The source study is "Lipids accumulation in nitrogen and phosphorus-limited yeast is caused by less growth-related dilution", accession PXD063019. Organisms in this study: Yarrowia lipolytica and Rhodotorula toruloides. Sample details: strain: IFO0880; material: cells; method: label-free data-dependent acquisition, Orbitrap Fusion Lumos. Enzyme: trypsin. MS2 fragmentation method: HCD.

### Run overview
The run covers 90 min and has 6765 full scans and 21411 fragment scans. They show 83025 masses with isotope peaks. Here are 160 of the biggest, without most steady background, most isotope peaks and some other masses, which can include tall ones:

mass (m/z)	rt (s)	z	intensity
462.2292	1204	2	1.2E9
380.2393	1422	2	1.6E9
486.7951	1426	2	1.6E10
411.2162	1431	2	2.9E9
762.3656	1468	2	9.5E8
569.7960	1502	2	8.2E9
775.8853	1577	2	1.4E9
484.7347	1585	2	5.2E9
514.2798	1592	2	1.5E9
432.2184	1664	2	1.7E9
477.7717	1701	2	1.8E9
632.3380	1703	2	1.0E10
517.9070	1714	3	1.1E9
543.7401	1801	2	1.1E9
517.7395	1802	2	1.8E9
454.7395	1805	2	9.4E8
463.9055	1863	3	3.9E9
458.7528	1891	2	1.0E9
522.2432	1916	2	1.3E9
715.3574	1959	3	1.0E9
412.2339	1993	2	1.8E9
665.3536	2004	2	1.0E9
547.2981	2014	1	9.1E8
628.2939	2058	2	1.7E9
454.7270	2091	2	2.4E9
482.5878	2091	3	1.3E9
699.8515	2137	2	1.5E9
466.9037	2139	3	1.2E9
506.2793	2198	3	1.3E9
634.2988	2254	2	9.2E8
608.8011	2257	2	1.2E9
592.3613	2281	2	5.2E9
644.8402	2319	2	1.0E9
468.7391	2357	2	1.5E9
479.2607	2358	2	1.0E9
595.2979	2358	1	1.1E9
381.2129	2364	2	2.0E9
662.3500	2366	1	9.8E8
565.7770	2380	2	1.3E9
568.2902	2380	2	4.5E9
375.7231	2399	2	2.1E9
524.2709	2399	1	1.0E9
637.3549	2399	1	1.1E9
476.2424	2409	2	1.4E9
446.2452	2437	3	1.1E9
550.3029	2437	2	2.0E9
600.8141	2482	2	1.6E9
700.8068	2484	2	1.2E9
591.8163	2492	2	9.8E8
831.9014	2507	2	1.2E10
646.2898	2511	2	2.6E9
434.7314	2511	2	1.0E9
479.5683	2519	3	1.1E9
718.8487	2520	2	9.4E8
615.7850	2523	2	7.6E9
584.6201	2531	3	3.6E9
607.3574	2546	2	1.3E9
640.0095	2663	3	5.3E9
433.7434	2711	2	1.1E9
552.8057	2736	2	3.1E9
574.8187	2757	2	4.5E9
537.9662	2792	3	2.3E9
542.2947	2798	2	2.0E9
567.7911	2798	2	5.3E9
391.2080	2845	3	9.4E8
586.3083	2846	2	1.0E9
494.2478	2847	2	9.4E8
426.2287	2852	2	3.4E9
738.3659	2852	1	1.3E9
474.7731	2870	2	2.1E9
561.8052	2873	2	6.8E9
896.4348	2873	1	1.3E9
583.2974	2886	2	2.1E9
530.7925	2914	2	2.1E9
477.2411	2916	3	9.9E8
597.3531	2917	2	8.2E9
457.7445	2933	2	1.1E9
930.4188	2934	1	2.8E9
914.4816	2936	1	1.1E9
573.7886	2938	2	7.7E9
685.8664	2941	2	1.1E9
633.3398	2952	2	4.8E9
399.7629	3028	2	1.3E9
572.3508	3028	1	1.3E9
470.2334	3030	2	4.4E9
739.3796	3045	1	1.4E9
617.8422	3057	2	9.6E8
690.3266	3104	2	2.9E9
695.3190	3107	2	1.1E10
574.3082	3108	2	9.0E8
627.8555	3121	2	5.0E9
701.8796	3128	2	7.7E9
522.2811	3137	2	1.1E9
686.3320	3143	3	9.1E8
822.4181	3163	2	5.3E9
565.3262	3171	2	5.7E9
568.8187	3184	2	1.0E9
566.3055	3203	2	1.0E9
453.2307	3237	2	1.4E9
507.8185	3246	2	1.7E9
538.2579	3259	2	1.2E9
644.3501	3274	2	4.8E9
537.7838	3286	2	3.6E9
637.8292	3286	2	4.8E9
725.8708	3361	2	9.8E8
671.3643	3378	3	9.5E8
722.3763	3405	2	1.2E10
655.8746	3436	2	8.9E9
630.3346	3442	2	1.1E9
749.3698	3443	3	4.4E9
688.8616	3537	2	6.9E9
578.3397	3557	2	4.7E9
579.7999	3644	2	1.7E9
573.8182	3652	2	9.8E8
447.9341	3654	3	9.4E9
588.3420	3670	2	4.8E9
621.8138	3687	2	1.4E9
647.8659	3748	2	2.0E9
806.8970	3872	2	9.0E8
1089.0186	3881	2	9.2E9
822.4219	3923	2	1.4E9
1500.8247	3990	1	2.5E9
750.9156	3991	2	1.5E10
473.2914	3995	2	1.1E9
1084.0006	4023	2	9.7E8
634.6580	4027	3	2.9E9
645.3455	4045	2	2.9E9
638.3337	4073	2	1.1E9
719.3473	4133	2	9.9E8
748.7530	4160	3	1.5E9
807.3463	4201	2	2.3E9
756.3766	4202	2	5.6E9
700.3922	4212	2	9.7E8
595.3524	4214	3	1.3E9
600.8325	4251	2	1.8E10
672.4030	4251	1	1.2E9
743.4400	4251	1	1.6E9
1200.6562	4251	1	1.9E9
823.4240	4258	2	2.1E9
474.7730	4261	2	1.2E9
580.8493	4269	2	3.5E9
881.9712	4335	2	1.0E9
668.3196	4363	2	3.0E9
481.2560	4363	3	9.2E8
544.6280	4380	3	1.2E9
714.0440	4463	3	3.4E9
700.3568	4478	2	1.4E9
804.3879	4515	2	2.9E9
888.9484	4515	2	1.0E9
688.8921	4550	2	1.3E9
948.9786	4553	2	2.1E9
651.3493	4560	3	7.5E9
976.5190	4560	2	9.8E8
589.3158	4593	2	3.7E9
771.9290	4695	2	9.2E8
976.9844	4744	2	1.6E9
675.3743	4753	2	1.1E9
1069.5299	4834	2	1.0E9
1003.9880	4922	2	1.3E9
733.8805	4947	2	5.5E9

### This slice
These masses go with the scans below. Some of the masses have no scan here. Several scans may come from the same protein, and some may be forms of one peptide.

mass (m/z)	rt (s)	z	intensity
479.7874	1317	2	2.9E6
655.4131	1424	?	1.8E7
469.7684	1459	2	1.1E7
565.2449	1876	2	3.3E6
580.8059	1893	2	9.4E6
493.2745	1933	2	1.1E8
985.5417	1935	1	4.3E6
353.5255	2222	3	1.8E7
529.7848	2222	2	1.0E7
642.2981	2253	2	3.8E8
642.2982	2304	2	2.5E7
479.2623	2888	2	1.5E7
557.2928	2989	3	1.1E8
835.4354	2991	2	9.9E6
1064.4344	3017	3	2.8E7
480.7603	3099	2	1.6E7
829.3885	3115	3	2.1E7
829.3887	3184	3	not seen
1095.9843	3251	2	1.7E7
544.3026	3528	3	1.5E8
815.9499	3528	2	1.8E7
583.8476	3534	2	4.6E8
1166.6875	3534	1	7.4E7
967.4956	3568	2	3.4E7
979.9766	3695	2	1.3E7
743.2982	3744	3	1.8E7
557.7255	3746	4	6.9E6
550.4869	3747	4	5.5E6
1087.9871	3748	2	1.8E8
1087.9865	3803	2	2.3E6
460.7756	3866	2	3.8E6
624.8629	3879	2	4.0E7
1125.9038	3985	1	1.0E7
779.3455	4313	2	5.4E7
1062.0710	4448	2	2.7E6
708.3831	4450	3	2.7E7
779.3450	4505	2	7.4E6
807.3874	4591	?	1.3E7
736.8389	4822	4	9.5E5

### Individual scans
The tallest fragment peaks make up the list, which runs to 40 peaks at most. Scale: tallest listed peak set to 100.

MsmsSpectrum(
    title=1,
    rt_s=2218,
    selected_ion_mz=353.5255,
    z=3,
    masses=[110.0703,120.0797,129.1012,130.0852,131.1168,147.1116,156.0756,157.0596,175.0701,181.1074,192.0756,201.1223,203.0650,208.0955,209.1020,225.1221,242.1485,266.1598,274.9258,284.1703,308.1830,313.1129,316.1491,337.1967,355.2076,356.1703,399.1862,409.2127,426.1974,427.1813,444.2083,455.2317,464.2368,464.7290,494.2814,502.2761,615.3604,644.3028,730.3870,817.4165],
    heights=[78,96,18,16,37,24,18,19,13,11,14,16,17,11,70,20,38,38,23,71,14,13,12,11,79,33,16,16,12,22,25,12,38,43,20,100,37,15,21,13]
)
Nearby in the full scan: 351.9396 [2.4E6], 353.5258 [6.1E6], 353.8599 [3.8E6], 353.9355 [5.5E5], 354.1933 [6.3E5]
Sequences that fit:
- LQSDLFAHK | 0.99
Source protein: FGENESH: predicted gene_2.420 protein (FGENESH: predicted gene_2.420, A0A0K3CA39)
Annotation:
mz,ion
110.0703,Imm-H
120.0797,Imm-F
129.1012,y1-H2O
130.0852,y1-NH3
147.1116,y1
175.0701,internal-SD-CO
181.1074,internal-AH-CO
203.0650,internal-SD
209.1020,internal-AH
225.1221,b2-NH3
242.1485,b2
266.1598,y2-H2O
284.1703,y2
308.1830,y5^2
316.1491,internal-SDL
337.1967,y3-H2O
355.2076,y3
356.1703,internal-FAH
409.2127,y7^2
426.1974,b4-H2O
427.1813,b4-NH3
444.2083,b4
464.2368,y8-H2O^2
464.7290,y8-NH3^2
502.2761,y4
615.3604,y5
730.3870,y6
817.4165,y7

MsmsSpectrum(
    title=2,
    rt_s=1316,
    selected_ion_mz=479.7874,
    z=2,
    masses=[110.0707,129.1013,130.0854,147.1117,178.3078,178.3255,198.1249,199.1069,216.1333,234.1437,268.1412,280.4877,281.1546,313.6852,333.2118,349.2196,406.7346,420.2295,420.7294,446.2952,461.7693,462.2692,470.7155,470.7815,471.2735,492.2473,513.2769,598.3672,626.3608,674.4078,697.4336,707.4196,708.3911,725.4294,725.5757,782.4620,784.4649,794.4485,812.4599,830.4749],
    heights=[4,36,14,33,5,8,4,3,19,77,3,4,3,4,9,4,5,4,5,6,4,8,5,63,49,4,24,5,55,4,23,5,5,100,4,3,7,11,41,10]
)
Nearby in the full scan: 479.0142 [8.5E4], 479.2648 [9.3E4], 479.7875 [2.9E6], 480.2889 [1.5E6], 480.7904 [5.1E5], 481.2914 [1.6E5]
Sequences that fit:
- QRVELVSK | 0.99
Source protein: FGENESH: predicted gene_16.117 protein (SEY1, A0A0K3CRV0)
Annotation:
mz,ion
129.1013,y1-H2O
130.0854,y1-NH3
147.1117,y1
216.1333,y2-H2O
234.1437,y2
268.1412,b2-NH3
313.6852,b5^2
333.2118,y3
406.7346,b7^2
446.2952,y4
470.7815,precursor-H2O^2
471.2735,precursor-NH3^2
513.2769,b4
598.3672,a5
626.3608,b5
674.4078,y6
697.4336,a6
707.4196,b6-H2O
725.4294,b6
784.4649,a7
794.4485,b7-H2O
812.4599,b7

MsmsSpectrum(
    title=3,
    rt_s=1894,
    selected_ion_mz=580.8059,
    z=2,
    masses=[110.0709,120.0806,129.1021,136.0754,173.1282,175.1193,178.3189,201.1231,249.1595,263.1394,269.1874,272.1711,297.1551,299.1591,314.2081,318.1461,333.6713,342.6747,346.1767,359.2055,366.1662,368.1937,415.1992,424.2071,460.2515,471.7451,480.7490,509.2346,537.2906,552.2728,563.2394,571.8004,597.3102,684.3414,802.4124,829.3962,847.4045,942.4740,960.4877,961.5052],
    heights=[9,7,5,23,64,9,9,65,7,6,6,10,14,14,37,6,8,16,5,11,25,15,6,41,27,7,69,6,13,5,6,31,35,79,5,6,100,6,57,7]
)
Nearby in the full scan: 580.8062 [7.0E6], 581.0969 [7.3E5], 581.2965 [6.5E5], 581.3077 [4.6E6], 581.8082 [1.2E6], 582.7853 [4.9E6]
Sequences that fit: unidentified

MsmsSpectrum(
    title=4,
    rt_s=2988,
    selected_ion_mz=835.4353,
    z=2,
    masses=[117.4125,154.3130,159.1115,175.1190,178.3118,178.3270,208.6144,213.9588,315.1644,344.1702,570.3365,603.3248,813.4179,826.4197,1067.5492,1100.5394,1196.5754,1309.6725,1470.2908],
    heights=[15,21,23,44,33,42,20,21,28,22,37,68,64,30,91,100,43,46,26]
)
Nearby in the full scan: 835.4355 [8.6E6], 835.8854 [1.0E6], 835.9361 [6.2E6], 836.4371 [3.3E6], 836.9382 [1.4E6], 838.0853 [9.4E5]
Sequences that fit:
- SVQVRPSTPDEIWR | 0.90
Source protein: Bi-functional protein secreted alpha-amylase/dextrinase (AAT19DRAFT_8903, A0A2T0AII7)
Annotation:
mz,ion
159.1115,a2
175.1190,y1
315.1644,b3
344.1702,y2-NH3
570.3365,b5
603.3248,y4
1067.5492,b10
1100.5394,y9
1309.6725,b12

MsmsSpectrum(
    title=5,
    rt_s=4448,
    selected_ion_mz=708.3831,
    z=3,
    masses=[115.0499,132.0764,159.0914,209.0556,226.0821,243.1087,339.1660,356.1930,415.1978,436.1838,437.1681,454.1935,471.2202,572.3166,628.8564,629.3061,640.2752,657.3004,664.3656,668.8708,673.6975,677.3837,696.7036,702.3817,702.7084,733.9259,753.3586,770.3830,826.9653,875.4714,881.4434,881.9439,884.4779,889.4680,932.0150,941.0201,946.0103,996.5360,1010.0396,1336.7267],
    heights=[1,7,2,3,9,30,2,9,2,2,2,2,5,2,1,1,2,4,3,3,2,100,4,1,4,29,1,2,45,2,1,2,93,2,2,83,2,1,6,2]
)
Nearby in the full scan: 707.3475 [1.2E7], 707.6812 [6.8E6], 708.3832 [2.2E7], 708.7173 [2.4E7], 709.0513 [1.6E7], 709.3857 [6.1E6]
Sequences that fit:
- NQIDWIPLSVGSVRPTQGR | 0.90
Source protein: RHTO0S22e01508g1_1 (RHTO0S_22e01508g, A0A061BPP9)
Annotation:
mz,ion
159.0914,Imm-W
226.0821,b2-NH3
243.1087,b2
339.1660,b3-NH3
356.1930,b3
415.1978,internal-IDW
454.1935,b4-NH3
471.2202,b4
572.3166,y11^2
628.8564,y12^2
629.3061,a5
640.2752,b5-NH3
657.3004,b5
668.8708,y13-NH3^2
677.3837,y13^2
702.3817,precursor-H2O^3
702.7084,precursor-NH3^3
733.9259,y14^2
753.3586,b6-NH3
770.3830,b6
826.9653,y15^2
875.4714,y16-H2O^2
884.4779,y16^2
932.0150,y17-H2O^2
941.0201,y17^2
996.5360,y18-NH3^2
1336.7267,y13-NH3

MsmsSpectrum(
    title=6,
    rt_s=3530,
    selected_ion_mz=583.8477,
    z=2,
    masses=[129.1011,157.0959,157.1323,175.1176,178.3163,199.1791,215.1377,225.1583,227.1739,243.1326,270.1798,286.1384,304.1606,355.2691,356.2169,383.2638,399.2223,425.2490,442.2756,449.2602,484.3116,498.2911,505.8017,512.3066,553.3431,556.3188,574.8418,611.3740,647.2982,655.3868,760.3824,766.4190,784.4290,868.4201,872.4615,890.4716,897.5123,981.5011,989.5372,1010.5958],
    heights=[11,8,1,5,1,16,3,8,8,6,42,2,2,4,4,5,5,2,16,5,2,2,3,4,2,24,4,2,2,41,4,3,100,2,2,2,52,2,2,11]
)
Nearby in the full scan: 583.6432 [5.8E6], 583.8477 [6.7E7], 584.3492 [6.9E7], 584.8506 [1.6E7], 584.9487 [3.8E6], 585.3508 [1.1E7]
Sequences that fit:
- GVLIEVNPAVR | 0.99
Source protein: RHTO0S08e00540g1_1 (RHTO0S_08e00540g, A0A061B1K1)
Annotation:
mz,ion
129.1011,a2
157.0959,b2
175.1176,y1
199.1791,internal-LI-CO
215.1377,internal-IE-CO
227.1739,internal-LI
243.1326,internal-IE
270.1798,b3
355.2691,a4
356.2169,internal-LIE
383.2638,b4
425.2490,y4-NH3
442.2756,y4
449.2602,y8^2
484.3116,a5
505.8017,y9^2
512.3066,b5
556.3188,y5
574.8418,precursor-H2O^2
611.3740,b6
655.3868,y6
766.4190,y7-H2O
784.4290,y7
897.5123,y8
1010.5958,y9
Probably mixed in: RPSVLYSSVLEVDER (3+), giving y2 304.1606, b5 553.3431, y5 647.2982, y6 760.3824, b8 890.4716, b9 989.5372

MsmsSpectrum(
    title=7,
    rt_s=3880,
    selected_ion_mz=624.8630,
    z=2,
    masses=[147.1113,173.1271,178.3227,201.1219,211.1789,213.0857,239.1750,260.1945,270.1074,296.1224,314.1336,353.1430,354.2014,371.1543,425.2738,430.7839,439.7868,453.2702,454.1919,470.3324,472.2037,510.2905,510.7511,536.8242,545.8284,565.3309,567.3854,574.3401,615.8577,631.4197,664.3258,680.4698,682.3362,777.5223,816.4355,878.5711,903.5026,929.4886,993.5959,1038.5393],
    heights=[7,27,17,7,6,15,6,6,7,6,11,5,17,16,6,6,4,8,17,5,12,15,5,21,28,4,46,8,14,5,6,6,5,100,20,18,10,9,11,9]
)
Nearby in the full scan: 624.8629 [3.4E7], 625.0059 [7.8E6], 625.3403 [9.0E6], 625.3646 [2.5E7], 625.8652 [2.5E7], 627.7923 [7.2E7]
Sequences that fit:
- TGPDTPLPPIIK | 0.99
Source protein: BY PROTMAP: gi|647401580|emb|CDR47921.1| RHTO0S15e03686g1_1 [Rhodosporidium toruloides] (FGENESH: predicted gene_7.386, A0A0K3CI07)
Annotation:
mz,ion
147.1113,y1
213.0857,internal-PD
260.1945,y2
270.1074,internal-GPD
296.1224,internal-PDT-H2O
314.1336,internal-PDT
353.1430,b4-H2O
371.1543,b4
430.7839,y8-H2O^2
439.7868,y8^2
454.1919,b5-H2O
470.3324,y4
472.2037,b5
536.8242,y10-H2O^2
545.8284,y10^2
565.3309,y11-H2O^2
567.3854,y5
574.3401,y11^2
615.8577,precursor-H2O^2
631.4197,internal-PLPPII
664.3258,b7-H2O
680.4698,y6
682.3362,b7
777.5223,y7
878.5711,y8
993.5959,y9

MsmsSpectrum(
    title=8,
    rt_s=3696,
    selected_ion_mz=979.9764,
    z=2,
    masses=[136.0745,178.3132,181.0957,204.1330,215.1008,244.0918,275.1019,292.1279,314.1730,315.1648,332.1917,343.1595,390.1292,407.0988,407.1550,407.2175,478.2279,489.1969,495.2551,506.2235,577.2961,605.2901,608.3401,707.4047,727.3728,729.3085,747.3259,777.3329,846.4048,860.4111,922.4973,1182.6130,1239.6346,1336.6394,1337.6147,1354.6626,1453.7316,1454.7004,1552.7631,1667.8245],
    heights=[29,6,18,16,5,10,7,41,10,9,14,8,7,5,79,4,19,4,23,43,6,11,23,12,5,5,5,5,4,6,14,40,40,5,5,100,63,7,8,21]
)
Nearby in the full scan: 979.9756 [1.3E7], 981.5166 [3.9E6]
Sequences that fit:
- YQDVVN(+0.98)GPYSQVLYQGK | 0.99
Source protein: Glutathione S-transferase (AAT19DRAFT_8431, A0A2T0AH77)
Annotation:
mz,ion
136.0745,Imm-Y
204.1330,y2
215.1008,internal-DV
244.0918,internal-QD
275.1019,b2-NH3
292.1279,b2
314.1730,internal-DVV
315.1648,y3-NH3
332.1917,y3
343.1595,internal-QDV
390.1292,b3-NH3
407.1550,b3
478.2279,y4-NH3
489.1969,b4-NH3
495.2551,y4
506.2235,b4
577.2961,a5
605.2901,b5
608.3401,y5
707.4047,y6
727.3728,y13^2
777.3329,b7
922.4973,y8
1182.6130,y10
1239.6346,y11
1336.6394,y12-H2O
1354.6626,y12
1453.7316,y13
1667.8245,y15

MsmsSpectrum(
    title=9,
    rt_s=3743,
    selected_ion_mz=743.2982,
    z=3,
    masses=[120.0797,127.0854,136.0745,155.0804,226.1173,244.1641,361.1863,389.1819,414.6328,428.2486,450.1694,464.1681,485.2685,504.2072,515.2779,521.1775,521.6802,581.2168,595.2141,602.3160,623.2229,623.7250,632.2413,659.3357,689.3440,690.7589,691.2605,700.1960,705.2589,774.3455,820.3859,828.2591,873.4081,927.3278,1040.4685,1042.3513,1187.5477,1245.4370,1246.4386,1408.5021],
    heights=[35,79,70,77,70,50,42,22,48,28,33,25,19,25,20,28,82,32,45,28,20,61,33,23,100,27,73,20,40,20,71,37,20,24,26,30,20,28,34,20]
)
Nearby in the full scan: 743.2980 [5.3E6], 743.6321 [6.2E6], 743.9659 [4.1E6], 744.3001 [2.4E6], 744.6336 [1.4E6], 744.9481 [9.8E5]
Sequences that fit:
- GPAYDAAQVDFGYMSSSPSPK plus an iron(III) ion in place of three protons (+52.911 Da), site not determined | 0.90
Source protein: Bi-functional protein secreted alpha-amylase/dextrinase (AAT19DRAFT_8903, A0A2T0AII7)
Annotation:
mz,ion
120.0797,Imm-F
127.0854,a2
136.0745,Imm-Y
155.0804,b2
226.1173,b3
244.1641,y2
361.1863,a4
389.1819,b4
428.2486,y4
504.2072,b5
515.2779,y5
602.3160,y6
689.3440,y7
774.3455,b8
820.3859,y8
873.4081,b9
1040.4685,y10
1187.5477,y11
1245.4370,b12
1246.4386,b12 M+1
1408.5021,b13

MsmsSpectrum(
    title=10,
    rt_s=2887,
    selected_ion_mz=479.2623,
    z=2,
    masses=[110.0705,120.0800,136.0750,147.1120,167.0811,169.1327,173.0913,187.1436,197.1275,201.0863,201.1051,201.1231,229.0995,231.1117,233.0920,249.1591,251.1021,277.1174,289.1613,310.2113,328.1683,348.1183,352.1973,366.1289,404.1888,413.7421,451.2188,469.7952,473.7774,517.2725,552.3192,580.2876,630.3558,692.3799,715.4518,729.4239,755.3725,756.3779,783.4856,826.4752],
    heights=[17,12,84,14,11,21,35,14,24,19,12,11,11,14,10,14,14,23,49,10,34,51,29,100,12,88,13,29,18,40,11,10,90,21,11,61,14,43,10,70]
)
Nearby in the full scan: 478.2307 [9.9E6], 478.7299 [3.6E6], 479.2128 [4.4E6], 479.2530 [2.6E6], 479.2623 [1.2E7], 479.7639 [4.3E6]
Sequences that fit:
- MPVLIDNR | 0.99
Source protein: Glutathione S-transferase, C-terminal-like protein (AAT19DRAFT_8789, A0A2T0AI77)
Annotation:
mz,ion
201.1051,a2
229.0995,b2
289.1613,y2
310.2113,internal-PVL
328.1683,b3
404.1888,y3
413.7421,y7^2
517.2725,y4
630.3558,y5
729.4239,y6
826.4752,y7

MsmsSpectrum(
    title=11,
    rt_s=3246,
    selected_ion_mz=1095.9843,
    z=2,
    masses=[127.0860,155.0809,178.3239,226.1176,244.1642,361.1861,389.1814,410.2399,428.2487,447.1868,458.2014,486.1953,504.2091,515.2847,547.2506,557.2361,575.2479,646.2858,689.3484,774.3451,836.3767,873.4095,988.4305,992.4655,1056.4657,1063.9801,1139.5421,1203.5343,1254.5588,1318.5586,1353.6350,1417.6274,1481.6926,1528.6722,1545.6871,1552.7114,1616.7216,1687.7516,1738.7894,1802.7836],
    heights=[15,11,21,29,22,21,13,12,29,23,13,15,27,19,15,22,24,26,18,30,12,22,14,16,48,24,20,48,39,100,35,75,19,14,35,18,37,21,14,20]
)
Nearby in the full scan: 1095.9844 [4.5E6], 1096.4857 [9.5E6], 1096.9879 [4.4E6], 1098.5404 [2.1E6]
Against scan 9, this peptide measures about 36.92 Da lighter. The peaks in common include that scan's b4, b5, b8, b9, y2, y4, y5 and y7.
Sequences that fit:
- GPAYDAAQVDFGYM(+15.99)SSSPSPK | 0.99
Source protein: Bi-functional protein secreted alpha-amylase/dextrinase (AAT19DRAFT_8903, A0A2T0AII7)
Annotation:
mz,ion
127.0860,a2
155.0809,b2
226.1176,b3
244.1642,y2
361.1861,a4
389.1814,b4
410.2399,y4-H2O
428.2487,y4
447.1868,internal-PAYD
486.1953,b5-H2O
504.2091,b5
515.2847,y5
547.2506,a6
557.2361,b6-H2O
575.2479,b6
646.2858,b7
689.3484,y7
774.3451,b8
836.3767,y8
873.4095,b9
988.4305,b10
992.4655,y10-CH4SO
1056.4657,y10
1063.9801,precursor-CH4SO^2
1139.5421,y11-CH4SO
1203.5343,y11
1254.5588,y12-CH4SO
1318.5586,y12
1353.6350,y13-CH4SO
1417.6274,y13
1481.6926,y14-CH4SO
1528.6722,y14-NH3
1545.6871,y14
1616.7216,y15
1687.7516,y16
1738.7894,y17-CH4SO
1802.7836,y17

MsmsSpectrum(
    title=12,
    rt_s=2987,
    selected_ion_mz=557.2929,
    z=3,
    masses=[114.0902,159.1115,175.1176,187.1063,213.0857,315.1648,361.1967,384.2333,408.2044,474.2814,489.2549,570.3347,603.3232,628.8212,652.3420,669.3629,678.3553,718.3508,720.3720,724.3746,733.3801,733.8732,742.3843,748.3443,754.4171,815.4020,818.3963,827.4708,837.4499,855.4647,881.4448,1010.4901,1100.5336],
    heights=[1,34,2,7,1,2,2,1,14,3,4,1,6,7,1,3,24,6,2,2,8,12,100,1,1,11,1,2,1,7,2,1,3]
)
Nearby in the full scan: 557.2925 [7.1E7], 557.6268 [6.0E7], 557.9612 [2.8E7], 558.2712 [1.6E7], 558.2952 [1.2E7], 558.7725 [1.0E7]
The same neutral mass as scan 4, at another charge and at about the same time. Shared peaks include scan 4's b3, b5, y1, y4 and y9.
Sequences that fit:
- SVQVRPSTPDEIWR | 0.99
Source protein: Bi-functional protein secreted alpha-amylase/dextrinase (AAT19DRAFT_8903, A0A2T0AII7)
Annotation:
mz,ion
159.1115,a2
175.1176,y1
187.1063,b2
213.0857,internal-PD
315.1648,b3
361.1967,y2
384.2333,internal-QVR
408.2044,y6^2
474.2814,y3
570.3347,b5
603.3232,y4
628.8212,y10^2
678.3553,y11^2
718.3508,y5
733.3801,y12-H2O^2
733.8732,y12-NH3^2
742.3843,y12^2
754.4171,b7
815.4020,y6
827.4708,a8
837.4499,b8-H2O
855.4647,b8
1100.5336,y9

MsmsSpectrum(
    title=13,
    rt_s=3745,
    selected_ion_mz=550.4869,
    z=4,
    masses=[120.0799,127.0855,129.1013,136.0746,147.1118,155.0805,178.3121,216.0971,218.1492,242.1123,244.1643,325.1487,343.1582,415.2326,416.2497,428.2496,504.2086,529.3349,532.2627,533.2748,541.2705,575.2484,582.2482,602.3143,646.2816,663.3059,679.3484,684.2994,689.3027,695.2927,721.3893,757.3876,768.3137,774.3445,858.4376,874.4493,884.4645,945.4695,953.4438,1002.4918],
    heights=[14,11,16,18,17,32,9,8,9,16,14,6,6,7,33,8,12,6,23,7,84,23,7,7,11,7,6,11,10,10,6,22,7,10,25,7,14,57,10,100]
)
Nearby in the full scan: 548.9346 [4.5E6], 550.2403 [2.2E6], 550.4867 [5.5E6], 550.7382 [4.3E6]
Sequences that fit:
- GPAYDAAQVDFGYMSSSPSPK plus an aluminium ion in place of three protons (+23.958 Da), site not determined | 0.40
Source protein: Bi-functional protein secreted alpha-amylase/dextrinase (AAT19DRAFT_8903, A0A2T0AII7), if the peptide is right
Annotation:
mz,ion
120.0799,Imm-F
127.0855,a2
129.1013,y1-H2O
136.0746,Imm-Y
147.1118,y1
155.0805,b2
244.1643,y2
428.2496,y4
504.2086,b5
575.2484,b6
602.3143,y6
646.2816,b7
768.3137,y14-H2O^2
774.3445,b8

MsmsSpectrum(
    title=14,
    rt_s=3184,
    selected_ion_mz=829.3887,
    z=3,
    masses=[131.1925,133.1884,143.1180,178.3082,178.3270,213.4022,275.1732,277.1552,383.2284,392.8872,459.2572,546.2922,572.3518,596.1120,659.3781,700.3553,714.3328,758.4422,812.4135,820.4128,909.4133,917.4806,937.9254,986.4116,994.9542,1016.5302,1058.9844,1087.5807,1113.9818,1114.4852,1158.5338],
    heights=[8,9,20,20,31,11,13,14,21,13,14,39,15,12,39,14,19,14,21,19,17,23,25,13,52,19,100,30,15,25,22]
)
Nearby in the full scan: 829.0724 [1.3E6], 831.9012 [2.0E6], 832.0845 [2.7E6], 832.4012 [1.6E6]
Sequences that fit:
- GIAQGANGDEDGAGWAVADEEGLRK | 0.90
Source protein: BY PROTMAP: gi|472584521|gb|EMS22107.1| nucleoporin Nup44 [Rhodosporidium toruloides NP11] gi|647399372|emb|CDR43998.1| RHTO0S08e09142g1_1 [Rhodosporidium toruloides] (FGENESH: predicted gene_5.621, A0A0K3CFB3)
Annotation:
mz,ion
143.1180,a2
909.4133,y17^2
917.4806,y8
937.9254,y18^2
994.9542,y19^2
1016.5302,y9
1058.9844,y21^2
1087.5807,y10
1114.4852,y22-NH3^2
1158.5338,y23^2

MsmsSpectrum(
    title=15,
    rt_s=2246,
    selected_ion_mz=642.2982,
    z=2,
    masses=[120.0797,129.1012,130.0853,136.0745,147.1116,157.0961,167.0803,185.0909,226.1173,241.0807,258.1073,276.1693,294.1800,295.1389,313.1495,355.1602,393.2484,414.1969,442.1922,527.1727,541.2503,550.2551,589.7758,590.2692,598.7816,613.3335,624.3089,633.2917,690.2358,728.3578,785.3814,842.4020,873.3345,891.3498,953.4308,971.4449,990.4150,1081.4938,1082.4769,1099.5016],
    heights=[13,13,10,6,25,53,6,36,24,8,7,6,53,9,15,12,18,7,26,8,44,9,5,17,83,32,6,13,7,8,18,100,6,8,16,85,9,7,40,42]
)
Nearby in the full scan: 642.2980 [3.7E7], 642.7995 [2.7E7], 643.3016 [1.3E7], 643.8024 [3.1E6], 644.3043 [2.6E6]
Sequences that fit:
- SPQEGGDGYVFK | 0.99
Source protein: FGENESH: predicted gene_16.117 protein (SEY1, A0A0K3CRV0)
Annotation:
mz,ion
120.0797,Imm-F
129.1012,y1-H2O
130.0853,y1-NH3
136.0745,Imm-Y
147.1116,y1
157.0961,a2
167.0803,b2-H2O
185.0909,b2
226.1173,internal-PQ
258.1073,internal-QE
276.1693,y2-H2O
294.1800,y2
295.1389,b3-H2O
313.1495,b3
355.1602,internal-PQE
393.2484,y3
414.1969,a4
442.1922,b4
541.2503,y10-H2O^2
550.2551,y10^2
589.7758,y11-H2O^2
590.2692,y11-NH3^2
598.7816,y11^2
613.3335,y5
633.2917,precursor-H2O^2
728.3578,y6
785.3814,y7
842.4020,y8
873.3345,b9-H2O
891.3498,b9
953.4308,y9-H2O
971.4449,y9
990.4150,b10
1081.4938,y10-H2O
1082.4769,y10-NH3
1099.5016,y10

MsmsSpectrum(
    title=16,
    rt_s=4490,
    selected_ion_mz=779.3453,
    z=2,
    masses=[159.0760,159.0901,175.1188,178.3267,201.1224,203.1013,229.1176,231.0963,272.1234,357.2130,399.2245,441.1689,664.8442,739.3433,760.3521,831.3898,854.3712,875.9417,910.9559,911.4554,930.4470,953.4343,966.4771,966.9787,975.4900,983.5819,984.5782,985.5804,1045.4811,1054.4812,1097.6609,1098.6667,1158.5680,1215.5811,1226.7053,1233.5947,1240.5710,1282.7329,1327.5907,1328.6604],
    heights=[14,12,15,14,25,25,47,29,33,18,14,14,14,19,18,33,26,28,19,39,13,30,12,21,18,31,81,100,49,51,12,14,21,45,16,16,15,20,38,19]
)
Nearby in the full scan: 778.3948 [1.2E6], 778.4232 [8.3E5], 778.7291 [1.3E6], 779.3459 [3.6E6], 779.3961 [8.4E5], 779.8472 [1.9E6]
Sequences that fit:
- TESWTVDWDGSFK | 0.99
Source protein: Thiazole biosynthetic enzyme (FGENESH: predicted gene_9.38, A0A0K3CNT2)
Annotation:
mz,ion
159.0901,Imm-W
203.1013,a2
231.0963,b2
739.3433,y6
854.3712,y7
953.4343,y8
1054.4812,y9
1240.5710,y10
1327.5907,y11

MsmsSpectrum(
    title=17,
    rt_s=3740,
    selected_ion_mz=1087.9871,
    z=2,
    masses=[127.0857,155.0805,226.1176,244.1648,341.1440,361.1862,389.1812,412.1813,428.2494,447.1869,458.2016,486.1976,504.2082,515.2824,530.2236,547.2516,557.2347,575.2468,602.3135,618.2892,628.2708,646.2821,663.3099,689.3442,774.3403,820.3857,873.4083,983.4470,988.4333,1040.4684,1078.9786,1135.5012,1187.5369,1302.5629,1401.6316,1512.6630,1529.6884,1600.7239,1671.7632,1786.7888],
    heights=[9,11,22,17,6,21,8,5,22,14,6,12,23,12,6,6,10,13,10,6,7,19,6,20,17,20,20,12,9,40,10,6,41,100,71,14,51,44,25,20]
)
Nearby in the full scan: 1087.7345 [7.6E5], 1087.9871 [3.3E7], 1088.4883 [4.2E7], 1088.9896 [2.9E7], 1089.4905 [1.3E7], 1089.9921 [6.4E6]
Relative to scan 11, this peptide measures about 15.99 Da lighter. Shared peaks include scan 11's b7, b8, b9, b10, y2, y4, y5 and y7. Moved by the same mass: that scan's y8 to 820.3857, y10 to 1040.4684, y11 to 1187.5369, y12 to 1302.5629, y13 to 1401.6316.
Sequences that fit:
- GPAYDAAQVDFGYMSSSPSPK | 0.99
Source protein: Bi-functional protein secreted alpha-amylase/dextrinase (AAT19DRAFT_8903, A0A2T0AII7)
Annotation:
mz,ion
127.0857,a2
155.0805,b2
226.1176,b3
244.1648,y2
361.1862,a4
389.1812,b4
428.2494,y4
447.1869,internal-PAYD
486.1976,b5-H2O
504.2082,b5
515.2824,y5
547.2516,a6
557.2347,b6-H2O
575.2468,b6
602.3135,y6
618.2892,a7
628.2708,b7-H2O
646.2821,b7
689.3442,y7
774.3403,b8
820.3857,y8
873.4083,b9
983.4470,y9
988.4333,b10
1040.4684,y10
1078.9786,precursor-H2O^2
1135.5012,b11
1187.5369,y11
1302.5629,y12
1401.6316,y13
1512.6630,y14-NH3
1529.6884,y14
1600.7239,y15
1671.7632,y16
1786.7888,y17

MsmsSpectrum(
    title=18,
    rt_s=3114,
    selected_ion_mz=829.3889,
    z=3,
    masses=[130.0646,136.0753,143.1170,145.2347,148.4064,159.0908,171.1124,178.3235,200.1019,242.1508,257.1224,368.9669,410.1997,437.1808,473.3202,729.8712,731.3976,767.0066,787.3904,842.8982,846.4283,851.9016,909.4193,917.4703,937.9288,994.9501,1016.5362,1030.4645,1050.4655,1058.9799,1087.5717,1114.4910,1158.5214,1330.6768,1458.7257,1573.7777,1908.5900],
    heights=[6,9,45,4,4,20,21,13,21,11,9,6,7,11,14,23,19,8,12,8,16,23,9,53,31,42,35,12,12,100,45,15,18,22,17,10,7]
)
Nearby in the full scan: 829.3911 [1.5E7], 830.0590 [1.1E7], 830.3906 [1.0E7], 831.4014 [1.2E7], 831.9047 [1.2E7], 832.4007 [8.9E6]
The same precursor as scan 14. Shared peaks include that scan's y8, y9, y10, y17^2, y18^2, y19^2, y21^2 and y23^2.
Sequences that fit:
- GIAQGANGDEDGAGWAVADEEGLRK | 0.99
Source protein: BY PROTMAP: gi|472584521|gb|EMS22107.1| nucleoporin Nup44 [Rhodosporidium toruloides NP11] gi|647399372|emb|CDR43998.1| RHTO0S08e09142g1_1 [Rhodosporidium toruloides] (FGENESH: predicted gene_5.621, A0A0K3CFB3)
Annotation:
mz,ion
143.1170,a2
159.0908,Imm-W
171.1124,b2
200.1019,internal-AQ
242.1508,b3
257.1224,internal-AQG
410.1997,b5-NH3
473.3202,y4
729.8712,y14^2
731.3976,y6
787.3904,y15^2
842.8982,y16-H2O^2
846.4283,y7
851.9016,y16^2
909.4193,y17^2
917.4703,y8
937.9288,y18^2
994.9501,y19^2
1016.5362,y9
1030.4645,y20^2
1050.4655,y21-NH3^2
1058.9799,y21^2
1087.5717,y10
1114.4910,y22-NH3^2
1158.5214,y23^2
1330.6768,y12
1458.7257,y14
1573.7777,y15

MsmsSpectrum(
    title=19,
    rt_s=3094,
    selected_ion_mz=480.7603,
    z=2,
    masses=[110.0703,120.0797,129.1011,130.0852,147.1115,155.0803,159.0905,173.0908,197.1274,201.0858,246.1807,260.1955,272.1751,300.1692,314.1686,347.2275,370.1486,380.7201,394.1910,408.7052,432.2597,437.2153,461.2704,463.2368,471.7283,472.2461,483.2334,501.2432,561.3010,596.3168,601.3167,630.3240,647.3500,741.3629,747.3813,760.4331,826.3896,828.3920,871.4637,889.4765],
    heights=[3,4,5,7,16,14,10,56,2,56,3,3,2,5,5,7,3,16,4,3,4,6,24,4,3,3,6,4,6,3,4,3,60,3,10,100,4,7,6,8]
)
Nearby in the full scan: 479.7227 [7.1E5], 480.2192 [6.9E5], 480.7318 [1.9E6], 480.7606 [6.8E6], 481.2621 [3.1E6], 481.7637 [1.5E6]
Sequences that fit:
- AELWNSIK | 0.99
Source protein: Microbody peroxisome biogenesis protein peroxin 3 (FGENESH: predicted gene_17.16, A0A0K3CRI0)
Annotation:
mz,ion
129.1011,y1-H2O
130.0852,y1-NH3
147.1115,y1
159.0905,Imm-W
173.0908,a2
201.0858,b2
260.1955,y2
272.1751,internal-LW-CO
300.1692,internal-LW
314.1686,b3
347.2275,y3
380.7201,y6^2
461.2704,y4
472.2461,precursor-NH3^2
501.2432,internal-LWNS
630.3240,y5-NH3
647.3500,y5
760.4331,y6
871.4637,y7-H2O
889.4765,y7

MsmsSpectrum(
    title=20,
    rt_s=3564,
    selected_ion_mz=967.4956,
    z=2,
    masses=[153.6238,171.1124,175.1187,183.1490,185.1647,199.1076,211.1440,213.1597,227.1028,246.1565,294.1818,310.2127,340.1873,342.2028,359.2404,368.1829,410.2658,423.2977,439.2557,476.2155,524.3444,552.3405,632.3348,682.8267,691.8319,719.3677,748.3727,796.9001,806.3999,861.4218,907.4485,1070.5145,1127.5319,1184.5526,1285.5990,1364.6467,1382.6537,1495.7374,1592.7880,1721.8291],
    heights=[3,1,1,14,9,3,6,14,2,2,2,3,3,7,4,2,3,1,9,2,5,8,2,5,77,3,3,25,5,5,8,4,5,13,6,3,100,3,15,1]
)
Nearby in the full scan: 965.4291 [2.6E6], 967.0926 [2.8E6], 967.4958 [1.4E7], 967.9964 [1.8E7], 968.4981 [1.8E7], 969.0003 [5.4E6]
Sequences that fit:
- VLEPIPTGGYTSSSADIAR | 0.99
Source protein: 1-acyl-sn-glycerol-3-phosphate acyltransferase (FGENESH: predicted gene_12.322, A0A0K3CSZ1)
Annotation:
mz,ion
171.1124,internal-PT-CO
175.1187,y1
183.1490,internal-PI-CO
185.1647,a2
199.1076,internal-PT
211.1440,internal-PI
213.1597,b2
227.1028,internal-EP
246.1565,y2
340.1873,internal-LEP
342.2028,b3
359.2404,y3
439.2557,b4
476.2155,internal-PTGGY
524.3444,a5
552.3405,b5
632.3348,y6
682.8267,y14-H2O^2
691.8319,y14^2
719.3677,y7
748.3727,y15^2
796.9001,y16^2
806.3999,y8
861.4218,y17^2
907.4485,y9
1070.5145,y10
1127.5319,y11
1184.5526,y12
1285.5990,y13
1364.6467,y14-H2O
1382.6537,y14
1495.7374,y15
1592.7880,y16
1721.8291,y17

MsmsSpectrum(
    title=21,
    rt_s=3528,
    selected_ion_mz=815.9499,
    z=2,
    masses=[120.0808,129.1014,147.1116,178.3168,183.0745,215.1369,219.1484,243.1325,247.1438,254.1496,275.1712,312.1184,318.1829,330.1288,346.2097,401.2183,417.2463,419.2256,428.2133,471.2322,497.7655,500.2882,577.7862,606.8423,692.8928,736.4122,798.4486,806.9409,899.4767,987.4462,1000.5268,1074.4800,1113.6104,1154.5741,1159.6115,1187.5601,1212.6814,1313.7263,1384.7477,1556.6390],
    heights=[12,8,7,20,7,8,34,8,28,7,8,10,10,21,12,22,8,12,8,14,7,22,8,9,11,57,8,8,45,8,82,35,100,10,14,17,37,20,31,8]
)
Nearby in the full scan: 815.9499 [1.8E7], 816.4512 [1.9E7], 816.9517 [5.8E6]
Sequences that fit:
- FVATVITYPHEVVR | 0.99
Source protein: FGENESH: predicted gene_2.420 protein (FGENESH: predicted gene_2.420, A0A0K3CA39)
Annotation:
mz,ion
120.0808,Imm-F
219.1484,a2
247.1438,b2
318.1829,b3
401.2183,b4-H2O
419.2256,b4
500.2882,b5-H2O
606.8423,y10^2
692.8928,y12^2
736.4122,y6
806.9409,precursor-H2O^2
899.4767,y7
1000.5268,y8
1113.6104,y9
1212.6814,y10
1313.7263,y11

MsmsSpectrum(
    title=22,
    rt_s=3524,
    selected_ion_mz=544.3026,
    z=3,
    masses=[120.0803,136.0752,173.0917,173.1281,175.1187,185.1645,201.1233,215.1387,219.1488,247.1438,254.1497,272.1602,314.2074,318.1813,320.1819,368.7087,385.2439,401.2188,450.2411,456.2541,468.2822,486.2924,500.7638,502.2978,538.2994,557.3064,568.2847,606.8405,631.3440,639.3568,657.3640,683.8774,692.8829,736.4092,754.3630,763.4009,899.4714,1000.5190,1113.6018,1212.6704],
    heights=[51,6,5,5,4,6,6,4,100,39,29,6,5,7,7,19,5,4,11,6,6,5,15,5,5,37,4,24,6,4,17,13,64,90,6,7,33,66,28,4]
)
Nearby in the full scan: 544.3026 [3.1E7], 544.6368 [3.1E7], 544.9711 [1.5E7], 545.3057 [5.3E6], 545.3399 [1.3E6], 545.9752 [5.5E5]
The same neutral mass as scan 21, at another charge and at about the same time. Recurring here: scan 21's b3, y6, y7, y8, y9, y10, y10^2 and y12^2.
Sequences that fit:
- FVATVITYPHEVVR | 0.99
Source protein: FGENESH: predicted gene_2.420 protein (FGENESH: predicted gene_2.420, A0A0K3CA39)
Annotation:
mz,ion
120.0803,Imm-F
136.0752,Imm-Y
173.0917,internal-AT
173.1281,internal-TV-CO
175.1187,y1
201.1233,internal-TV
215.1387,internal-IT
219.1488,a2
247.1438,b2
254.1497,internal-VAT-H2O
272.1602,internal-VAT
314.2074,internal-TVI
318.1813,b3
320.1819,y5^2
368.7087,y6^2
385.2439,internal-ATVI
401.2188,b4-H2O
450.2411,y7^2
500.7638,y8^2
502.2978,y4
538.2994,precursor-H2O^3
557.3064,y9^2
606.8405,y10^2
639.3568,y5
657.3640,y11^2
683.8774,y12-H2O^2
692.8829,y12^2
736.4092,y6
899.4714,y7
1000.5190,y8
1113.6018,y9
1212.6704,y10

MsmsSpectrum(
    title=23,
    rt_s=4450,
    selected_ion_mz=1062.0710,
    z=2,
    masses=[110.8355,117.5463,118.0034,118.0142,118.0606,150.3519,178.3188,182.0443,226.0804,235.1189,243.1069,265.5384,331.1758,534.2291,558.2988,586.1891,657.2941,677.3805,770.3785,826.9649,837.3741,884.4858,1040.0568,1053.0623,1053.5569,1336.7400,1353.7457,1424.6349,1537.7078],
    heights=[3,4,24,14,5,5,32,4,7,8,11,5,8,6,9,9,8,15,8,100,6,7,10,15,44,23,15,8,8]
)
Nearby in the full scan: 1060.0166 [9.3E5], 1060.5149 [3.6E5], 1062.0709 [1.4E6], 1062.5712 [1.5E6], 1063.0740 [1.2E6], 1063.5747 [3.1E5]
Same neutral mass as scan 5, at another charge and at about the same time. The peaks in common include that scan's b2, b5, b6, y13^2, y15^2 and y16^2.
Sequences that fit:
- NQIDWIPLSVGSVRPTQGR | 0.90
Source protein: RHTO0S22e01508g1_1 (RHTO0S_22e01508g, A0A061BPP9)
Annotation:
mz,ion
226.0804,b2-NH3
243.1069,b2
558.2988,y5
657.2941,b5
677.3805,y13^2
770.3785,b6
826.9649,y15^2
884.4858,y16^2
1053.0623,precursor-H2O^2
1053.5569,precursor-NH3^2
1336.7400,y13-NH3
1353.7457,y13

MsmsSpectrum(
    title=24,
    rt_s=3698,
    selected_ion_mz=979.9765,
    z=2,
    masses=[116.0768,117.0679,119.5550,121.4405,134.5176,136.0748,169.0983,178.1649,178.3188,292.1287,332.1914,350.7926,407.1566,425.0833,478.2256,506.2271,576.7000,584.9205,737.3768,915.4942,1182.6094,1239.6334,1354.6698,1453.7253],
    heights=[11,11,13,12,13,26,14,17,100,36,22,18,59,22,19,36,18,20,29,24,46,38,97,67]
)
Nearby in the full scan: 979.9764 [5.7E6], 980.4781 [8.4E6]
The same precursor as scan 8 and at about the same time. Recurring here: that scan's b2, b3, b4, y3, y10, y11, y12 and y13.
Sequences that fit:
- YQDVVN(+0.98)GPYSQVLYQGK | 0.85
Source protein: Glutathione S-transferase (AAT19DRAFT_8431, A0A2T0AH77)
Annotation:
mz,ion
136.0748,Imm-Y
292.1287,b2
332.1914,y3
407.1566,b3
478.2256,y4-NH3
506.2271,b4
1182.6094,y10
1239.6334,y11
1354.6698,y12
1453.7253,y13

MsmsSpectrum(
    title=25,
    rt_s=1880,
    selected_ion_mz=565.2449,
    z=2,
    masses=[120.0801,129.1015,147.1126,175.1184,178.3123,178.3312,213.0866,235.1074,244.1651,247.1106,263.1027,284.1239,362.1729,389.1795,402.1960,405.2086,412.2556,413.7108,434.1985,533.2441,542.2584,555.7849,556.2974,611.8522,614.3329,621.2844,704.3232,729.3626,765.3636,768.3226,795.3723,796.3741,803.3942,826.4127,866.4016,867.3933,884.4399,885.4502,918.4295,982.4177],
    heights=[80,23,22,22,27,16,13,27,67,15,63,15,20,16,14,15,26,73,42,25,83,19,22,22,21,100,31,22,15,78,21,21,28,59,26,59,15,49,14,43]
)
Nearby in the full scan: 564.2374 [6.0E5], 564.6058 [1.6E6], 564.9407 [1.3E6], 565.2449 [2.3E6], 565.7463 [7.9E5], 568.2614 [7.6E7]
Sequences that fit:
- FDVM(+15.99)SETER | 0.99
Source protein: FGENESH: predicted gene_16.117 protein (SEY1, A0A0K3CRV0)
Annotation:
mz,ion
120.0801,Imm-F
175.1184,y1
235.1074,a2
247.1106,internal-VM(+15.99)
263.1027,b2
362.1729,b3
402.1960,y7-CH4SO^2
405.2086,y3
434.1985,y7^2
533.2441,precursor-CH4SO^2
621.2844,y5
704.3232,y6-CH4SO
768.3226,y6
803.3942,y7-CH4SO
867.3933,y7
982.4177,y8

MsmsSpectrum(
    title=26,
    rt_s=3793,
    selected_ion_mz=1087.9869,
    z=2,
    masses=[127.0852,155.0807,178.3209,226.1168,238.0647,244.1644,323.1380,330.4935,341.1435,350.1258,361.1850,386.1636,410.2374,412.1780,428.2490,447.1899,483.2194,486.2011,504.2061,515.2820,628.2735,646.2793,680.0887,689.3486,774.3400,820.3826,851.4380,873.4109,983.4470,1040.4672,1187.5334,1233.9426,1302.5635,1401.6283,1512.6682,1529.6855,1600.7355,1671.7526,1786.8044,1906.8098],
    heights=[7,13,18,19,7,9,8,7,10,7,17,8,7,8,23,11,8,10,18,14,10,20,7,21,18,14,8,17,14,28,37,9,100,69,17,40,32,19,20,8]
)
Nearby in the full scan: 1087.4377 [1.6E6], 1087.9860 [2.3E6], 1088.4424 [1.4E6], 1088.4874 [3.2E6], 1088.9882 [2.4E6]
Same precursor as scan 17. Recurring here: scan 17's y9, y10, y11, y12, y13, y14, y15 and y16.
Sequences that fit:
- GPAYDAAQVDFGYMSSSPSPK | 0.98
Source protein: Bi-functional protein secreted alpha-amylase/dextrinase (AAT19DRAFT_8903, A0A2T0AII7)
Annotation:
mz,ion
127.0852,a2
155.0807,b2
226.1168,b3
244.1644,y2
386.1636,internal-DAAQ
410.2374,y4-H2O
428.2490,y4
486.2011,b5-H2O
504.2061,b5
515.2820,y5
628.2735,b7-H2O
646.2793,b7
689.3486,y7
774.3400,b8
820.3826,y8
873.4109,b9
983.4470,y9
1040.4672,y10
1187.5334,y11
1302.5635,y12
1401.6283,y13
1512.6682,y14-NH3
1529.6855,y14
1600.7355,y15
1671.7526,y16

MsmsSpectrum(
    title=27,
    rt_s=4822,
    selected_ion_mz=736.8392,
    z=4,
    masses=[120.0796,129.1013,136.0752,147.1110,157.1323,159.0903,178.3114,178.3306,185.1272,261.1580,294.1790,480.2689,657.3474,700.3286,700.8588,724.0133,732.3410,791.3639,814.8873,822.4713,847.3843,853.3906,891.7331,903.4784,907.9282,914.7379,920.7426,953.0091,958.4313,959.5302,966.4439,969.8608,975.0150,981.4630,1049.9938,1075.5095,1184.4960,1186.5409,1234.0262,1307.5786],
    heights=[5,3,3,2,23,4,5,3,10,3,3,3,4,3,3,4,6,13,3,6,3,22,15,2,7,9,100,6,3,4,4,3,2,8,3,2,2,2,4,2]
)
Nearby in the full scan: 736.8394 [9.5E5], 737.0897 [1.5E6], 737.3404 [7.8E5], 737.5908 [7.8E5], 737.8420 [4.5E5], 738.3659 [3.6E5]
Sequences that fit:
- ALSDWSDAHFWC(+125.05)SPEQHGTVTAVFK | 0.99
Source protein: RHTO0S22e01508g1_1 (RHTO0S_22e01508g, A0A061BPP9)
Annotation:
mz,ion
120.0796,Imm-F
129.1013,y1-H2O
147.1110,y1
157.1323,a2
159.0903,Imm-W
185.1272,b2
294.1790,y2
480.2689,y9^2
657.3474,y12^2
700.3286,y17^3
700.8588,y13^2
724.0133,y18^3
732.3410,precursor-H2O^4
791.3639,y20^3
814.8873,y14^2
822.4713,y8
853.3906,y21^3
891.7331,y22^3
907.9282,y15^2
920.7426,y23^3
958.4313,y24^3
959.5302,y9
981.4630,y16^2
1049.9938,y17^2
1186.5409,y20^2

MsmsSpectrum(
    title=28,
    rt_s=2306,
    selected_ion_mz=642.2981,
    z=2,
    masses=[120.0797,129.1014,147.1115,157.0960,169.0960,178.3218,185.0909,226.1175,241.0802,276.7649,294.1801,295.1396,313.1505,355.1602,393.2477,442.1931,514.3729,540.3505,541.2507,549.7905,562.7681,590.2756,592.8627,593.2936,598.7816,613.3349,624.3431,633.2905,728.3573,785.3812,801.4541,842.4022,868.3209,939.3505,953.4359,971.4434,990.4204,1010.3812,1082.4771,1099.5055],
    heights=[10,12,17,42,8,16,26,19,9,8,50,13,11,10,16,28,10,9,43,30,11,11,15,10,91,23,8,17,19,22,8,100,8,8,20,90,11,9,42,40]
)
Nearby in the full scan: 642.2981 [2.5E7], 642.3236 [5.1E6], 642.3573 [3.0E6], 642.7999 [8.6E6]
Same precursor as scan 15. The peaks in common include scan 15's y3, y5, y6, y7, y8, y9, y10 and y11^2.
Sequences that fit:
- SPQEGGDGYVFK | 0.99
Source protein: FGENESH: predicted gene_16.117 protein (SEY1, A0A0K3CRV0)
Annotation:
mz,ion
120.0797,Imm-F
129.1014,y1-H2O
147.1115,y1
157.0960,a2
185.0909,b2
226.1175,internal-PQ
294.1801,y2
295.1396,b3-H2O
313.1505,b3
355.1602,internal-PQE
393.2477,y3
442.1931,b4
541.2507,y10-H2O^2
590.2756,y11-NH3^2
598.7816,y11^2
613.3349,y5
633.2905,precursor-H2O^2
728.3573,y6
785.3812,y7
842.4022,y8
953.4359,y9-H2O
971.4434,y9
990.4204,b10
1082.4771,y10-NH3
1099.5055,y10

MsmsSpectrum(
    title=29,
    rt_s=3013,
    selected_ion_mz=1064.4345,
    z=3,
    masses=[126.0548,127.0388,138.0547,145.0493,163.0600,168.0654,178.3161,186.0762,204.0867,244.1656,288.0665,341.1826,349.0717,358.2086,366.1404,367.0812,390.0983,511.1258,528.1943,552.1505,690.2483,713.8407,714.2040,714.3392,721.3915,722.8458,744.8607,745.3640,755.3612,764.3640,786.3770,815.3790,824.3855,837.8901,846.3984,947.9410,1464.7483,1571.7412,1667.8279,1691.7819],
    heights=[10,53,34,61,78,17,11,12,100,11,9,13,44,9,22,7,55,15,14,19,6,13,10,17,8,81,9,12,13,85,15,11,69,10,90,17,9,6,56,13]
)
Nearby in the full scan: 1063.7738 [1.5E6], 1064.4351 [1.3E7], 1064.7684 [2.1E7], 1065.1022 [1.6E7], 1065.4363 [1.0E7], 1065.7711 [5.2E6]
Sequences that fit: not identified

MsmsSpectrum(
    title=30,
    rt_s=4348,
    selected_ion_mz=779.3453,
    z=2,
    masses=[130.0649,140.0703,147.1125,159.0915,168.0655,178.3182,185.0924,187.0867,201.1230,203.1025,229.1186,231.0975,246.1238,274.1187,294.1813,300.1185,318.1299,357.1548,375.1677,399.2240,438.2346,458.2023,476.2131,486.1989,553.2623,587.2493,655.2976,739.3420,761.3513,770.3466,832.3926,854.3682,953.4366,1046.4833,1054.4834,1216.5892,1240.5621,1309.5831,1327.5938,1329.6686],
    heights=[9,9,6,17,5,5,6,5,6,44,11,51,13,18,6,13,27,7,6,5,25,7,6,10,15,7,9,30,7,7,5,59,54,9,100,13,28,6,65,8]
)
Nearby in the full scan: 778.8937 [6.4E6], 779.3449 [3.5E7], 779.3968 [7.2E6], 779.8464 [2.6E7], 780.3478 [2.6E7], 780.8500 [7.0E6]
Same precursor as scan 16, but 2 min earlier. The peaks in common include scan 16's b2, y6, y7, y8, y9, y10 and y11.
Sequences that fit:
- TESWTVDWDGSFK | 0.99
Source protein: Thiazole biosynthetic enzyme (FGENESH: predicted gene_9.38, A0A0K3CNT2)
Annotation:
mz,ion
147.1125,y1
159.0915,Imm-W
201.1230,internal-TV
203.1025,a2
231.0975,b2
246.1238,internal-SW-CO
274.1187,internal-SW
294.1813,y2
300.1185,b3-H2O
318.1299,b3
357.1548,internal-SWT-H2O
375.1677,internal-SWT
438.2346,y4
486.1989,b4-H2O
553.2623,y5
587.2493,b5-H2O
655.2976,y11-H2O^2
739.3420,y6
770.3466,precursor-H2O^2
854.3682,y7
953.4366,y8
1054.4834,y9
1240.5621,y10
1309.5831,y11-H2O
1327.5938,y11

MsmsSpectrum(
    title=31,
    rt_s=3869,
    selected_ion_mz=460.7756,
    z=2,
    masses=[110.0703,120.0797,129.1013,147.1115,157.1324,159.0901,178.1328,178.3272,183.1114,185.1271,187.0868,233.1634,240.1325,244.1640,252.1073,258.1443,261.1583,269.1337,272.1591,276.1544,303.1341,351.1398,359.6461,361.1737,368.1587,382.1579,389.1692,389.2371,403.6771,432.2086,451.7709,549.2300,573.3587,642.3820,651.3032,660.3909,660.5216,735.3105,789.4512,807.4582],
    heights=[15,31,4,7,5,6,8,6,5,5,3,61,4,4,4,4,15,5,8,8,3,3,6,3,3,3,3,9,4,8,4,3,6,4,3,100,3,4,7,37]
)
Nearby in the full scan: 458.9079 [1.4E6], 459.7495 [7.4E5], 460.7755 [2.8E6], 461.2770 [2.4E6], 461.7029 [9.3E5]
Sequences that fit:
- LFSLALEK | 0.95
Source protein: Microbody peroxisome biogenesis protein peroxin 3 (FGENESH: predicted gene_17.16, A0A0K3CRI0)
Annotation:
mz,ion
120.0797,Imm-F
129.1013,y1-H2O
147.1115,y1
157.1324,internal-LA-CO
185.1271,internal-LA
233.1634,a2
258.1443,y2-H2O
261.1583,b2
272.1591,internal-SLA
276.1544,y2
389.2371,y3
451.7709,precursor-H2O^2
573.3587,y5
642.3820,y6-H2O
660.3909,y6
789.4512,y7-H2O
807.4582,y7

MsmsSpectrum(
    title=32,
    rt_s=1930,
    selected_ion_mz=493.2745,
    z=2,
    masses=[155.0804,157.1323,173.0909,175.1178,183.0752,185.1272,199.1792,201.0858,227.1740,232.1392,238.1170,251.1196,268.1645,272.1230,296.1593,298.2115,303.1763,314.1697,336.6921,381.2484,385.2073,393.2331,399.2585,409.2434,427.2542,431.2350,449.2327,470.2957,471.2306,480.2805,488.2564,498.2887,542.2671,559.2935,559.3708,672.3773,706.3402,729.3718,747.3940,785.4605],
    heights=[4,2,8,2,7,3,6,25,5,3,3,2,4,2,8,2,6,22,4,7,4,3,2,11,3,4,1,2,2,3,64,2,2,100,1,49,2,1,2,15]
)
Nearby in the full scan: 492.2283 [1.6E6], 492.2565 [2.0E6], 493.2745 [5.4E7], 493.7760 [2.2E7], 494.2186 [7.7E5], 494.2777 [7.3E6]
Sequences that fit:
- EALLAGQAGR | 0.99
Source protein: 1-acyl-sn-glycerol-3-phosphate acyltransferase (FGENESH: predicted gene_12.322, A0A0K3CSZ1)
Annotation:
mz,ion
157.1323,internal-AL-CO
173.0909,a2
175.1178,y1
183.0752,b2-H2O
185.1272,internal-AL
199.1792,internal-LL-CO
201.0858,b2
227.1740,internal-LL
232.1392,y2
296.1593,b3-H2O
298.2115,internal-ALL
303.1763,y3
314.1697,b3
336.6921,y7^2
393.2331,y8^2
399.2585,a4
409.2434,b4-H2O
427.2542,b4
431.2350,y4
470.2957,a5
471.2306,y5-NH3
480.2805,b5-H2O
488.2564,y5
498.2887,b5
542.2671,y6-NH3
559.2935,y6
672.3773,y7
785.4605,y8

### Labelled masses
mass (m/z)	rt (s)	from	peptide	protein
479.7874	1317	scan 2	QRVELVSK	SEY1
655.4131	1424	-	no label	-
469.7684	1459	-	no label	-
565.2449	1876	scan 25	FDVM(+15.99)SETER	SEY1
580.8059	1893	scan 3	no label	-
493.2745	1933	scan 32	EALLAGQAGR	1-acyl-sn-glycerol-3-phosphate acyltransferase (A0A0K3CSZ1)
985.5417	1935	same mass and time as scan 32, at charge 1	EALLAGQAGR	1-acyl-sn-glycerol-3-phosphate acyltransferase (A0A0K3CSZ1)
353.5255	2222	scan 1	LQSDLFAHK	FGENESH: predicted gene_2.420 protein (A0A0K3CA39)
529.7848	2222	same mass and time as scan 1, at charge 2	LQSDLFAHK	FGENESH: predicted gene_2.420 protein (A0A0K3CA39)
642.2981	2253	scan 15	SPQEGGDGYVFK	SEY1
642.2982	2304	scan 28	SPQEGGDGYVFK	SEY1
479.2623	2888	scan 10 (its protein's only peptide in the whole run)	MPVLIDNR	Glutathione S-transferase, C-terminal-like protein (A0A2T0AI77) (rests on one peptide)
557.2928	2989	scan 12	SVQVRPSTPDEIWR	Bi-functional protein secreted alpha-amylase/dextrinase (A0A2T0AII7)
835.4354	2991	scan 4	SVQVRPSTPDEIWR	Bi-functional protein secreted alpha-amylase/dextrinase (A0A2T0AII7)
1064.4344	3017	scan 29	no label	-
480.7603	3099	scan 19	AELWNSIK	Microbody peroxisome biogenesis protein peroxin 3 (A0A0K3CRI0)
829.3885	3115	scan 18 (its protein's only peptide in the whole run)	GIAQGANGDEDGAGWAVADEEGLRK	BY PROTMAP: gi|472584521|gb|EMS22107.1| nucleoporin Nup44 [Rhodosporidium toruloides NP11] gi|647399372|emb|CDR43998.1| RHTO0S08e09142g1_1 [Rhodosporidium toruloides] (A0A0K3CFB3) (rests on one peptide)
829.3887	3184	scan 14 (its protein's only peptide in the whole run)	GIAQGANGDEDGAGWAVADEEGLRK	BY PROTMAP: gi|472584521|gb|EMS22107.1| nucleoporin Nup44 [Rhodosporidium toruloides NP11] gi|647399372|emb|CDR43998.1| RHTO0S08e09142g1_1 [Rhodosporidium toruloides] (A0A0K3CFB3) (rests on one peptide)
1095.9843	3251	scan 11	GPAYDAAQVDFGYM(+15.99)SSSPSPK	Bi-functional protein secreted alpha-amylase/dextrinase (A0A2T0AII7)
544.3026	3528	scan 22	FVATVITYPHEVVR	FGENESH: predicted gene_2.420 protein (A0A0K3CA39)
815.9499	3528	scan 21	FVATVITYPHEVVR	FGENESH: predicted gene_2.420 protein (A0A0K3CA39)
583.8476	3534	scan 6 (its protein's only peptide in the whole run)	GVLIEVNPAVR	RHTO0S08e00540g1_1 (A0A061B1K1) (rests on one peptide)
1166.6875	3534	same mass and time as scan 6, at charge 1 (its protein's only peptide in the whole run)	GVLIEVNPAVR	RHTO0S08e00540g1_1 (A0A061B1K1) (rests on one peptide)
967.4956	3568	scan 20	VLEPIPTGGYTSSSADIAR	1-acyl-sn-glycerol-3-phosphate acyltransferase (A0A0K3CSZ1)
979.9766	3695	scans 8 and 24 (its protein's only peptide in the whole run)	YQDVVN(+0.98)GPYSQVLYQGK	Glutathione S-transferase (A0A2T0AH77) (rests on one peptide)
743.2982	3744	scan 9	GPAYDAAQVDFGYMSSSPSPK with an iron(III) ion in place of three protons (+52.911 Da); the site is not settled	Bi-functional protein secreted alpha-amylase/dextrinase (A0A2T0AII7)
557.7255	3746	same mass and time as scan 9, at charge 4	GPAYDAAQVDFGYMSSSPSPK plus an iron(III) ion in place of three protons (+52.911 Da), site not determined	Bi-functional protein secreted alpha-amylase/dextrinase (A0A2T0AII7)
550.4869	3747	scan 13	GPAYDAAQVDFGYMSSSPSPK with an aluminium ion in place of three protons (+23.958 Da); the site is not settled (only a guess)	Bi-functional protein secreted alpha-amylase/dextrinase (A0A2T0AII7), if the peptide is right
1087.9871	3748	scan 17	GPAYDAAQVDFGYMSSSPSPK	Bi-functional protein secreted alpha-amylase/dextrinase (A0A2T0AII7)
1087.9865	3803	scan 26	GPAYDAAQVDFGYMSSSPSPK	Bi-functional protein secreted alpha-amylase/dextrinase (A0A2T0AII7)
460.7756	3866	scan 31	LFSLALEK	Microbody peroxisome biogenesis protein peroxin 3 (A0A0K3CRI0)
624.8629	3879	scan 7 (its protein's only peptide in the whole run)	TGPDTPLPPIIK	BY PROTMAP: gi|647401580|emb|CDR47921.1| RHTO0S15e03686g1_1 [Rhodosporidium toruloides] (A0A0K3CI07) (rests on one peptide)
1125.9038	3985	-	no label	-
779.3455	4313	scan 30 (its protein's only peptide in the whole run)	TESWTVDWDGSFK	Thiazole biosynthetic enzyme (A0A0K3CNT2) (rests on one peptide)
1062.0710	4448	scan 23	NQIDWIPLSVGSVRPTQGR	RHTO0S22e01508g1_1 (A0A061BPP9)
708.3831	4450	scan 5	NQIDWIPLSVGSVRPTQGR	RHTO0S22e01508g1_1 (A0A061BPP9)
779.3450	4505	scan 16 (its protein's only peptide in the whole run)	TESWTVDWDGSFK	Thiazole biosynthetic enzyme (A0A0K3CNT2) (rests on one peptide)
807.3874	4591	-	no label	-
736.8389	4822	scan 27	ALSDWSDAHFWC(+125.05)SPEQHGTVTAVFK	RHTO0S22e01508g1_1 (A0A061BPP9)

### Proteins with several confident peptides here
- Scans 1, 21 and 22: 2 peptides of FGENESH: predicted gene_2.420 protein (FGENESH: predicted gene_2.420, A0A0K3CA39). These scans cover residues 69-77 and 319-332 of its 861 residues.
- Scans 2, 15, 25 and 28: 3 peptides of FGENESH: predicted gene_16.117 protein (SEY1, A0A0K3CRV0). These scans cover residues 121-129, 306-317 and 421-428 of its 867 residues.
- Scans 4, 9, 11, 12, 17 and 26: 2 peptides of Bi-functional protein secreted alpha-amylase/dextrinase (AAT19DRAFT_8903, A0A2T0AII7). These scans cover residues 109-143 of its 231 residues. Scan 13 may belong here too.
- Scans 5, 23 and 27: 2 peptides of RHTO0S22e01508g1_1 (RHTO0S_22e01508g, A0A061BPP9). These scans cover residues 159-202 of its 319 residues.
- Scans 19 and 31: 2 peptides of Microbody peroxisome biogenesis protein peroxin 3 (FGENESH: predicted gene_17.16, A0A0K3CRI0). These scans cover residues 320-327 and 560-567 of its 656 residues.
- Scans 20 and 32: 2 peptides of 1-acyl-sn-glycerol-3-phosphate acyltransferase (FGENESH: predicted gene_12.322, A0A0K3CSZ1). These scans cover residues 266-284 and 322-331 of its 348 residues.